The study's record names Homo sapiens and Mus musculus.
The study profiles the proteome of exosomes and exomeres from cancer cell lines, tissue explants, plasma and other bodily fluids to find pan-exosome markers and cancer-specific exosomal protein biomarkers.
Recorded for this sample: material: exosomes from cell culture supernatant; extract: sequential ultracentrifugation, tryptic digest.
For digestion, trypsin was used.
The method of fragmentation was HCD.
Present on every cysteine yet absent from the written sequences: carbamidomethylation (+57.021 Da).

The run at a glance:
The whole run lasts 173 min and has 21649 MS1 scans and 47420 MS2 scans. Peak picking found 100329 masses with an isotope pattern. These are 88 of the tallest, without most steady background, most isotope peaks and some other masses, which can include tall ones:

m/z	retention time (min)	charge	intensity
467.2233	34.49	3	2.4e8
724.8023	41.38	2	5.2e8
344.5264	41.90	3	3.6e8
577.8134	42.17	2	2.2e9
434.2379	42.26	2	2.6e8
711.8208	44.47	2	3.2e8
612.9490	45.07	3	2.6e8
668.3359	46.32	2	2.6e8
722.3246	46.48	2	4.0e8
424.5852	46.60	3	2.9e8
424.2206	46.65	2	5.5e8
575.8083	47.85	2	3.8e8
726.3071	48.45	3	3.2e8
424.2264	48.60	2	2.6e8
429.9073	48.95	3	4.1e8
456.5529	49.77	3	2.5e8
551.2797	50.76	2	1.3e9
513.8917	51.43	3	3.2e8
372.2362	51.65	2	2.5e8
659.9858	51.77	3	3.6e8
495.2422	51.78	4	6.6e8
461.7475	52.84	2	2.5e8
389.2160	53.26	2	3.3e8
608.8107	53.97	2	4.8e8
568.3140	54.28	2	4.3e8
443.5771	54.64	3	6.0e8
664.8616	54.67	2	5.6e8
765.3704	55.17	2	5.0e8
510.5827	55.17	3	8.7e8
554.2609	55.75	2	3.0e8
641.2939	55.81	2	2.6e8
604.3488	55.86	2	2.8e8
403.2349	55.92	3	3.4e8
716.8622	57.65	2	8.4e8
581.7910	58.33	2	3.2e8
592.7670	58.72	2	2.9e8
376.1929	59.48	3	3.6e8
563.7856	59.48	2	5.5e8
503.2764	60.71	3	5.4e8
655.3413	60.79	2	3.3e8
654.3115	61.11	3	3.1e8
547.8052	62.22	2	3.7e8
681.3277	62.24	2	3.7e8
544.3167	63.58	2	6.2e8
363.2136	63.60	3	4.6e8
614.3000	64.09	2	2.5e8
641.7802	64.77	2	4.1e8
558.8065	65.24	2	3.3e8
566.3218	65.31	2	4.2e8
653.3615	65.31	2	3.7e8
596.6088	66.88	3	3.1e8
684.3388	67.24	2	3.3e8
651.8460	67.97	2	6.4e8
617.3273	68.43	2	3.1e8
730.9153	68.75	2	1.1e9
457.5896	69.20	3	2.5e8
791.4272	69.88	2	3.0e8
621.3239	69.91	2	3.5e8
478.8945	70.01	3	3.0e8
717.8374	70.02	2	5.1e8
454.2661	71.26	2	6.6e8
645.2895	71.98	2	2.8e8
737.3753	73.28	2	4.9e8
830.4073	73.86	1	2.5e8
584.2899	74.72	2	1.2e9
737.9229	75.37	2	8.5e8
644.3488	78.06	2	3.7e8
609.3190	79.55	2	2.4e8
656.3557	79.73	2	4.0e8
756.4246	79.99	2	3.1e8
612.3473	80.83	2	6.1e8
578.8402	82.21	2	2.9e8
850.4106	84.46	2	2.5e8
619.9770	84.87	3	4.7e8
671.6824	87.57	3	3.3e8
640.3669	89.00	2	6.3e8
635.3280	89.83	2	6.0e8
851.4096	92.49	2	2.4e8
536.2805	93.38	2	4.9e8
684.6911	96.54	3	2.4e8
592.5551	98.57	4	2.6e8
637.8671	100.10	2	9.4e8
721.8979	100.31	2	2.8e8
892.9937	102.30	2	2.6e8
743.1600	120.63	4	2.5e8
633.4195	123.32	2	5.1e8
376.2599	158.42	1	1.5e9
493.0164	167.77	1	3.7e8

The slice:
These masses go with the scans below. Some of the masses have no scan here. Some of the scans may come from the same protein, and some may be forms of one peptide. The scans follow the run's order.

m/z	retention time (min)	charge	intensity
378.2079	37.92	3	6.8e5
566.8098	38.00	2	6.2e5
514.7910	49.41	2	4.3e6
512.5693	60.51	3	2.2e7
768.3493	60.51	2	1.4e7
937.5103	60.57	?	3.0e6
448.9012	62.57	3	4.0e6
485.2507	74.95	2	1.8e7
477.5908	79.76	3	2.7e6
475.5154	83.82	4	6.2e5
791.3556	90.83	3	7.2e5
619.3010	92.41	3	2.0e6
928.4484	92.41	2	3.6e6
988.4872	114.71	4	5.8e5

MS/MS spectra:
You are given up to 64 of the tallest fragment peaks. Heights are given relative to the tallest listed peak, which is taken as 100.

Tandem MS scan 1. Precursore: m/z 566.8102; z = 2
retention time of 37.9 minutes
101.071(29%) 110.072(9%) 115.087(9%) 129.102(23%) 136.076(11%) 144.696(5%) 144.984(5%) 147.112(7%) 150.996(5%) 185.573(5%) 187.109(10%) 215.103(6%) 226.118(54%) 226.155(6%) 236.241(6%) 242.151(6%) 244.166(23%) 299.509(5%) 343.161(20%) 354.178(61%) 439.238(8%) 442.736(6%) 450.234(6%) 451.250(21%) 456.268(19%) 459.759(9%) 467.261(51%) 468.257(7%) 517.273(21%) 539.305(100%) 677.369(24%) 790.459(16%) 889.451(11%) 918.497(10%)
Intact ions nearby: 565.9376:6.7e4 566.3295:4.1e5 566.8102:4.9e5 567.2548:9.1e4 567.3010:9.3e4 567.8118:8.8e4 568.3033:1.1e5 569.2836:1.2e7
Annotation:
101.071 imm. Q
129.102 y1-18
136.076 imm. Y
147.112 y1
187.109 a2
215.103 b2
226.155 y2-18
244.166 y2
343.161 b3
451.250 y7-17^2
459.759 y7^2
517.273 y8^2
677.369 y5
790.459 y6
889.451 b7
Likeliest peptide: VDQLYRNPK, high
Source protein: Glycogen phosphorylase, brain form (PYGB, P11216)

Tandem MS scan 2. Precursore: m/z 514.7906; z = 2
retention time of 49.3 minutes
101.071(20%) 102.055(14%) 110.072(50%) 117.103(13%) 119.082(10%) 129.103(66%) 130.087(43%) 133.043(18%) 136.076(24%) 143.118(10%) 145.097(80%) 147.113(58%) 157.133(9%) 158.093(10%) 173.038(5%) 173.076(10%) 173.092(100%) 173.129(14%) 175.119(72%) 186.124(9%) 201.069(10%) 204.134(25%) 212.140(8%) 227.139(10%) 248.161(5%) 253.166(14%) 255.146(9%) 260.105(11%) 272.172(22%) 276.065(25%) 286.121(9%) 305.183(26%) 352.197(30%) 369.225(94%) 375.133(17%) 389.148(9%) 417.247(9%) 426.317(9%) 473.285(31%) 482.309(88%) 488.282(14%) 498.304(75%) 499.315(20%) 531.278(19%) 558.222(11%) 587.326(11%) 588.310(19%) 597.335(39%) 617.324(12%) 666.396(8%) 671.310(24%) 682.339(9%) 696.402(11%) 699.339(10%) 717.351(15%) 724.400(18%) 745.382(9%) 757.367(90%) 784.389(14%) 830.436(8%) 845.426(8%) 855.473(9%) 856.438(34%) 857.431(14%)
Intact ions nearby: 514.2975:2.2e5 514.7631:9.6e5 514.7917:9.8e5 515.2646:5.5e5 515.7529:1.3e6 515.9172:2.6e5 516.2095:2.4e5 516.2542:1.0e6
Annotation:
102.055 imm. E
129.103 y1-18
130.087 y1-17
147.113 y1
186.124 y2-18
204.134 y2
253.166 b2-17
305.183 y3
498.304 b4
531.278 y5
696.402 a6
724.400 b6
Likeliest peptide: IRLDPETGK, high
Source protein: Regucalcin (Rgn, Q64374, Mus musculus)

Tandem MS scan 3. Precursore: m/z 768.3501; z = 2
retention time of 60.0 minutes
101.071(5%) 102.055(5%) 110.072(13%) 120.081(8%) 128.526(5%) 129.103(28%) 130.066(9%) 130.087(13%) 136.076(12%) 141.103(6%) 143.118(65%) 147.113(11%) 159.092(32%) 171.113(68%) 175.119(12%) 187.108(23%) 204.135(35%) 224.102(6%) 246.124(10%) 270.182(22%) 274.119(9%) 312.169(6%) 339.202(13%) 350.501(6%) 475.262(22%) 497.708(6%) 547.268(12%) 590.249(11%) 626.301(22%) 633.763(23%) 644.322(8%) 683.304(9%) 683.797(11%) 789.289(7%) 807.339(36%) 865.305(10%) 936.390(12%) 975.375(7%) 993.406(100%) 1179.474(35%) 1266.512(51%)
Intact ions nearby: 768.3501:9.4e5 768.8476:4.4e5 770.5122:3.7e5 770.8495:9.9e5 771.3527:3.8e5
Annotation:
102.055 imm. E
129.103 y1-18
130.087 y1-17
143.118 a2
147.113 y1
159.092 imm. W
171.113 b2
187.108 y2-17
204.135 y2
246.124 internal SW-28
270.182 b3
274.119 internal SW
339.202 b4-18
475.262 y4
590.249 y10^2
633.763 y11^2
683.304 y12^2
807.339 y7
936.390 y8
993.406 y9
1179.474 y10
1266.512 y11
Likeliest peptide: GIVSWGEGCDRDGK, high
Source protein: Prothrombin (F2, P00735, Bos taurus), a common contaminant

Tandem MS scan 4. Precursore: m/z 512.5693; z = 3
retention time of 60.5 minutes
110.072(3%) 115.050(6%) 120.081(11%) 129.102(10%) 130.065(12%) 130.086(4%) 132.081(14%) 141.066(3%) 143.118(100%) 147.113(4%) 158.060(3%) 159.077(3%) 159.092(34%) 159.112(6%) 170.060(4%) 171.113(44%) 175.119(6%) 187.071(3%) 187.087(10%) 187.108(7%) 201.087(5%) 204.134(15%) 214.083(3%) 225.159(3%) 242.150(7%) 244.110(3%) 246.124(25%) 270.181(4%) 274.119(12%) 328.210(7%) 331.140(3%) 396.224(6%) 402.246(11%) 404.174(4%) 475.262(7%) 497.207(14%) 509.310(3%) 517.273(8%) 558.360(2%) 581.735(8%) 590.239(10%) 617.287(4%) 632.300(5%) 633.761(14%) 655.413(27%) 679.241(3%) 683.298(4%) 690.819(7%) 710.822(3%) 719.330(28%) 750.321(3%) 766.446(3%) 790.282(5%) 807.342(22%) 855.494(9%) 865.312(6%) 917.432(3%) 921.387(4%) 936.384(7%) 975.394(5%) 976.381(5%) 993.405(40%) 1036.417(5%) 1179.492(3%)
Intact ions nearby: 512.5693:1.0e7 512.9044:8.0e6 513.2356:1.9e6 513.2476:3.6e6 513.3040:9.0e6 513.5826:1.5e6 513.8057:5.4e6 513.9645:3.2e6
The same neutral mass as scan 3, at another charge and at about the same time. Shared peaks include that scan's y2, y4, y7, y8, y9, y10, y11^2 and y12^2.
Annotation:
129.102 y1-18
130.086 y1-17
143.118 a2
147.113 y1
159.077 internal GE-28
159.092 imm. W
171.113 b2
187.071 internal GE
187.108 y2-17
204.134 y2
244.110 internal WG
246.124 internal SW-28
270.181 b3
274.119 internal SW
331.140 internal SWG
404.174 y7^2
475.262 y4
497.207 y9^2
581.735 y10-17^2
633.761 y11^2
683.298 y12^2
750.321 y6
807.342 y7
936.384 y8
975.394 y9-18
976.381 y9-17
993.405 y9
1179.492 y10
Likeliest peptide: GIVSWGEGCDRDGK, high
Source protein: Prothrombin (F2, P00735, Bos taurus), a common contaminant

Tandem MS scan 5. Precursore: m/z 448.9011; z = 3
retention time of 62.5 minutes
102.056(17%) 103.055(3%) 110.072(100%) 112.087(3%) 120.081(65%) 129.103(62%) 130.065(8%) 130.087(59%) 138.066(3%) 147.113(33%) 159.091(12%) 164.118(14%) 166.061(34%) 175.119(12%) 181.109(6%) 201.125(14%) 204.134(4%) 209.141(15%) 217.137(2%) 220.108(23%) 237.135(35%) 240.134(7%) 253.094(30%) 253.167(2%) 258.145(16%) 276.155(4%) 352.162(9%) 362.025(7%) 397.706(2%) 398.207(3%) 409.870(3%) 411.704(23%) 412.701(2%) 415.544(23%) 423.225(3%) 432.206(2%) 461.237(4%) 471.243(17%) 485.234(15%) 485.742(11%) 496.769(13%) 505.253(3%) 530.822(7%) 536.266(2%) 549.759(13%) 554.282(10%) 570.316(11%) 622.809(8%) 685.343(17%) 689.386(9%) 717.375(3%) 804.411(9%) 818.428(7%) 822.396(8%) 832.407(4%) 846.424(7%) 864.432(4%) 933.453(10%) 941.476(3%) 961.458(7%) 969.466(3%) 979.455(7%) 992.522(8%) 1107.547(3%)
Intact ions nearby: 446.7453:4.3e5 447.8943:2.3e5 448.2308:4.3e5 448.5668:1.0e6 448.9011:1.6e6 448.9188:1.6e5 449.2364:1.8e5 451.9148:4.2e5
Annotation:
102.056 imm. E
110.072 imm. H
112.087 imm. R-17
120.081 imm. F
129.103 y1-18
130.087 y1-17
147.113 y1
159.091 imm. W
209.141 a2
237.135 b2
253.094 internal HD
258.145 y2-18
276.155 y2
352.162 b3
415.544 y9^3
423.225 y3
461.237 b7^2
496.769 y7^2
554.282 y8^2
570.316 internal IRWN
622.809 y9^2
992.522 y7
1107.547 y8
Likeliest peptide: VHDIRWNFEK selected as M+1, high
Source protein: Glutathione peroxidase 3 (GPX3, P22352) (or a close relative)

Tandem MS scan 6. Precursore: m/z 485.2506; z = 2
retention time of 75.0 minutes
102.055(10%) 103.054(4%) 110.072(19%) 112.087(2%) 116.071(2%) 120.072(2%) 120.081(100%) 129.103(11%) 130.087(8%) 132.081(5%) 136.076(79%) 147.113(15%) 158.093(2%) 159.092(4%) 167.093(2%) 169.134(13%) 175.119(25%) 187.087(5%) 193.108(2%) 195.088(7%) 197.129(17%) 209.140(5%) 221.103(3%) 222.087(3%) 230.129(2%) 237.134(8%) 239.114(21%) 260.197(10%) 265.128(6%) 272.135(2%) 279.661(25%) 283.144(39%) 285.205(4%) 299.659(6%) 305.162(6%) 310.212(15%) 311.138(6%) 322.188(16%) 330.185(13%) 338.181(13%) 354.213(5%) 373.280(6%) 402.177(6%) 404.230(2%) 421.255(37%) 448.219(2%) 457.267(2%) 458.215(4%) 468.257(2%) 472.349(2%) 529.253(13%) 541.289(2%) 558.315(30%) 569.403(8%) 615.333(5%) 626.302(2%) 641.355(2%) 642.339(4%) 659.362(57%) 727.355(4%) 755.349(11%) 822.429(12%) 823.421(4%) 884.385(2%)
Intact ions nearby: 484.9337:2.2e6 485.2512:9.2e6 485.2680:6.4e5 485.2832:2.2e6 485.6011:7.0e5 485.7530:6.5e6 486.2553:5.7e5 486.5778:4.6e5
Annotation:
110.072 imm. H
112.087 imm. R-17
120.081 imm. F
136.076 imm. Y
158.093 y1-17
175.119 y1
209.140 internal HV-28
221.103 internal TH-18
237.134 internal HV
239.114 internal TH
279.661 y4^2
283.144 a2
305.162 y2-17
311.138 b2
322.188 y2
330.185 y5^2
338.181 internal THV
402.177 internal YTH
404.230 y3-17
421.255 y3
541.289 y4-17
558.315 y4
641.355 y5-18
642.339 y5-17
659.362 y5
822.429 y6
Likeliest peptide: FYTHVFR, high
Source protein: Prothrombin (F2, P00735, Bos taurus), a common contaminant

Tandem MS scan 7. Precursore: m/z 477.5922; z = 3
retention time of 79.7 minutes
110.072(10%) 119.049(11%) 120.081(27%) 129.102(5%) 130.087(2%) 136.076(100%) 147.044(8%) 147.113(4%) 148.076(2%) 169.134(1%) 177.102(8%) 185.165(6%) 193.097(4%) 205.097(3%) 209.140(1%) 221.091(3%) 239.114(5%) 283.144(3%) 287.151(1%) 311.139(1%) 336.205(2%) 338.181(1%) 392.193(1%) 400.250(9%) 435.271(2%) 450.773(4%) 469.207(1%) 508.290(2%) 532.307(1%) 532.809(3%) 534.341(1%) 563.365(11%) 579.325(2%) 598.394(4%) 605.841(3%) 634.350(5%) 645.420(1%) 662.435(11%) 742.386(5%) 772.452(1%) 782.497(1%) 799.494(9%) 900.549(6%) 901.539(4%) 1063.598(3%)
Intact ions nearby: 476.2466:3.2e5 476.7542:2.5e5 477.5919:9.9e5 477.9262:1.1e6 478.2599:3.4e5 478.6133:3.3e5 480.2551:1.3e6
Annotation:
110.072 imm. H
120.081 imm. F
129.102 y1-18
130.087 y1-17
136.076 imm. Y
147.113 y1
177.102 internal GF-28
193.097 a2
205.097 internal GF
221.091 b2
239.114 internal TH
283.144 internal FY-28
311.139 internal FY
338.181 internal THV
400.250 y6^2
450.773 y7^2
469.207 internal GFYT
532.307 y8^2
563.365 y4
605.841 y9^2
634.350 y10^2
662.435 y5
799.494 y6
900.549 y7
1063.598 y8
Likeliest peptide: YGFYTHVFRLK, high
Source protein: Prothrombin (F2, P00735, Bos taurus), a common contaminant

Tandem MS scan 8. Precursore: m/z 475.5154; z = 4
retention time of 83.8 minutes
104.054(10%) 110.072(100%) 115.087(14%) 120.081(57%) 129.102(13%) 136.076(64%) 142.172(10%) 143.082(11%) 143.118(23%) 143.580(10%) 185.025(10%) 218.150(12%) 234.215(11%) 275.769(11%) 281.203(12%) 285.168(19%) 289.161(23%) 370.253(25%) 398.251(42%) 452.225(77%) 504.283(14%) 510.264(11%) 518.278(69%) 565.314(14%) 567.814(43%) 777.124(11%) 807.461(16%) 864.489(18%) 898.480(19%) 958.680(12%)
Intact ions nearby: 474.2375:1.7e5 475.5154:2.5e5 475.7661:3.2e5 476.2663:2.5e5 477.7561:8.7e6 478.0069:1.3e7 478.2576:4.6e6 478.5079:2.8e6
Annotation:
110.072 imm. H
136.076 imm. Y
285.168 b2
289.161 y2
370.253 a3
398.251 b3
452.225 y3
518.278 b8^2
565.314 y4
567.814 b9^2
864.489 y7
898.480 b7
Likeliest peptide: RQLLNCLHVVTLYNR, high
Source protein: Glycogen phosphorylase, brain form (PYGB, P11216)

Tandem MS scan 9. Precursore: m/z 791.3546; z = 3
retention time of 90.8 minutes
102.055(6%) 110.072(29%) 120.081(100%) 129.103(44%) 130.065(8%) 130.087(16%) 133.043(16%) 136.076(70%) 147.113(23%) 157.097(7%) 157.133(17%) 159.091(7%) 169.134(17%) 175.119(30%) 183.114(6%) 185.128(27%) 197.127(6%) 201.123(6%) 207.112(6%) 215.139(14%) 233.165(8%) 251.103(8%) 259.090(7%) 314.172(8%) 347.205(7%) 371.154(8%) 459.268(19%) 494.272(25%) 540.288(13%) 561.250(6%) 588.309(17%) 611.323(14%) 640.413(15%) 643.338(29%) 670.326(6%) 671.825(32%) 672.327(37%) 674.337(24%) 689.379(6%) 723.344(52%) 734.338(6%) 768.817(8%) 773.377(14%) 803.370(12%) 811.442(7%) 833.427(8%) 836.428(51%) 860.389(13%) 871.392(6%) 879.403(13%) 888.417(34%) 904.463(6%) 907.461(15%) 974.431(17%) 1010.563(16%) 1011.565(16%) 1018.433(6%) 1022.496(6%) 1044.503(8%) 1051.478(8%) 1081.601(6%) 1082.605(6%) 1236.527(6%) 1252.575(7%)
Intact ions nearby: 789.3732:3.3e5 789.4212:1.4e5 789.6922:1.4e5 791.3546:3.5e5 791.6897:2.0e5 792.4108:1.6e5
Annotation:
120.081 imm. F
133.043 imm. C(cam)
175.119 y1
347.205 y3
494.272 y4
561.250 b10^2
643.338 b6
723.344 y6
768.817 b14^2
803.370 b7
836.428 y7
860.389 b8
907.461 y8
974.431 b9
1236.527 b11
Likeliest peptide: GRVCGLCGNFDDNAINDFATR, high
Source protein: Mucin-5B (MUC5B, Q9HC84)

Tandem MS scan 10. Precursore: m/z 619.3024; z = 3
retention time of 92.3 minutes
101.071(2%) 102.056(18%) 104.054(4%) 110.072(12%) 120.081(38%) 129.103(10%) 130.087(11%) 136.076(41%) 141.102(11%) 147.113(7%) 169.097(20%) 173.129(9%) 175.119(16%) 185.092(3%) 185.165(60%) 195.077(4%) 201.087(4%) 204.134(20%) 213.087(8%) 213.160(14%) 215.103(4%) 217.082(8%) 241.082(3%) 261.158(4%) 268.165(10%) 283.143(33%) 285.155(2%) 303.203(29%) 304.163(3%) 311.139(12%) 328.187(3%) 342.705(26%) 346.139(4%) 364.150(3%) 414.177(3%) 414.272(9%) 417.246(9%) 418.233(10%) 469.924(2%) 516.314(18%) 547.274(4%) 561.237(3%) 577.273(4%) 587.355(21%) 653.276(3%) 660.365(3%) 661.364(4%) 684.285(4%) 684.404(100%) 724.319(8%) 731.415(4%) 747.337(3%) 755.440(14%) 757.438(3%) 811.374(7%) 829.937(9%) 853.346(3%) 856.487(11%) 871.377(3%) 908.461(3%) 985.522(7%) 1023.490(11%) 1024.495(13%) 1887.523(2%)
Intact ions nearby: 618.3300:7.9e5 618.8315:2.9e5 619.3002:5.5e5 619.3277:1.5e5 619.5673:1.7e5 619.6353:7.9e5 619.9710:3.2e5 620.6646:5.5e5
Annotation:
102.056 imm. E
104.054 imm. M
120.081 imm. F
136.076 imm. Y
141.102 internal AP-28
169.097 internal AP
175.119 y1
185.165 internal VL-28
201.087 internal AE
213.160 internal VL
268.165 internal PAV
283.143 a2
304.163 y2
311.139 b2
342.705 y6^2
417.246 y3
516.314 y4
587.355 y5
653.276 b6-18
684.404 y6
724.319 b7-18
755.440 y7
856.487 y8
985.522 y9
Likeliest peptide: YFAGTMAEETAPAVLER, high
Source protein: Regucalcin (Rgn, Q64374, Mus musculus)

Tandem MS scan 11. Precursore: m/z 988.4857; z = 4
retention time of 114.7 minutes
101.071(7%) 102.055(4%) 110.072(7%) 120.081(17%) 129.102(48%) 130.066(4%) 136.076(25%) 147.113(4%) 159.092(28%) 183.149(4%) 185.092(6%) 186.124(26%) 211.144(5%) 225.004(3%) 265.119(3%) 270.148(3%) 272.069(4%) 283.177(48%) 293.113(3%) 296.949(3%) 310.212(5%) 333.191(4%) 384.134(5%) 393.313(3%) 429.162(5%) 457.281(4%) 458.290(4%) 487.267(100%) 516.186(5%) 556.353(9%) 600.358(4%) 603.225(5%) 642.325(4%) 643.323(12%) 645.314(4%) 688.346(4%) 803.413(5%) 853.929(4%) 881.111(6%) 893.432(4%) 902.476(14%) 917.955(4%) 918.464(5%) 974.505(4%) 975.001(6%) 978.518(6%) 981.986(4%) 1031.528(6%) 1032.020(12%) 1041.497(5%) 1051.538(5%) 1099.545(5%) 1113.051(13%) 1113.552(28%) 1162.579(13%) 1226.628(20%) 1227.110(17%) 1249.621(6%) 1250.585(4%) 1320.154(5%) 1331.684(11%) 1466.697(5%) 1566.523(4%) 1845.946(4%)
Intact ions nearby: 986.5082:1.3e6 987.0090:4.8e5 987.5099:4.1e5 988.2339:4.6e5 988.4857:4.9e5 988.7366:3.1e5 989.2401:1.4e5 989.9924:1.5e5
Annotation:
101.071 imm. Q
102.055 imm. E
110.072 imm. H
120.081 imm. F
136.076 imm. Y
159.092 imm. W
283.177 internal PGK
333.191 y2
487.267 y4
600.358 y5
803.413 b15^2
853.929 b16^2
917.955 b17^2
918.464 b17^2+i
974.505 b18^2
975.001 b18^2+i
1031.528 b19^2
1032.020 b19^2+i
1113.051 b20^2
1113.552 b20^2+i
1162.579 b21^2
1226.628 b22^2
Likeliest peptide: AVRQEPVQFGEIGGHTQINYVQWYECGTTIPGKW selected as M+2, low; or AVRQEPVQFGEIGGHTQIN[Deamidated]YVQWYECGTTIPGKW selected as M+1, very low; or AVRQEPVQFGEIGGHTQINYVQ[Deamidated]WYECGTTIPGKW selected as M+1, very low
The extra dalton could be deamidation or an isotope peak.
Source protein: Target of Nesh-SH3 (ABI3BP, Q7Z7G0)

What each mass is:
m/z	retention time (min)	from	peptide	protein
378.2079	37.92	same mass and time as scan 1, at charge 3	VDQLYRNPK	PYGB
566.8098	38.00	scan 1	VDQLYRNPK	PYGB
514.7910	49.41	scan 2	IRLDPETGK	Rgn
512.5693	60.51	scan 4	GIVSWGEGCDRDGK	F2 of Bos taurus, a contaminant
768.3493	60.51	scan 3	GIVSWGEGCDRDGK	F2 of Bos taurus, a contaminant
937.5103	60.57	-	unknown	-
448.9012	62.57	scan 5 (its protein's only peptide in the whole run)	VHDIRWNFEK selected as M+1	GPX3 (or a close relative) (rests on one peptide)
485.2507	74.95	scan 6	FYTHVFR	F2 of Bos taurus, a contaminant
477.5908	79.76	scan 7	YGFYTHVFRLK	F2 of Bos taurus, a contaminant
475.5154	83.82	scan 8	RQLLNCLHVVTLYNR	PYGB
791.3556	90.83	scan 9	GRVCGLCGNFDDNAINDFATR	MUC5B
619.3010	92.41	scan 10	YFAGTMAEETAPAVLER	Rgn
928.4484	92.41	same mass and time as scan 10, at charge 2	YFAGTMAEETAPAVLER	Rgn
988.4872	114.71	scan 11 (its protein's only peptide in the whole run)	AVRQEPVQFGEIGGHTQINYVQWYECGTTIPGKW selected as M+2 (uncertain)	ABI3BP (rests on one peptide)

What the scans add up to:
- Scans 1 and 8: 2 peptides of Glycogen phosphorylase, brain form (PYGB, P11216). These scans cover residues 576-590 and 788-796 of its 843 residues.
- Scans 2 and 10: 2 peptides of Regucalcin (Rgn, Q64374, Mus musculus). These scans cover residues 113-129 and 225-233 of its 299 residues.
- Scans 3, 4, 6 and 7: 3 peptides of Prothrombin (F2, P00735, Bos taurus), a common contaminant. These scans cover residues 589-613 of its 625 residues.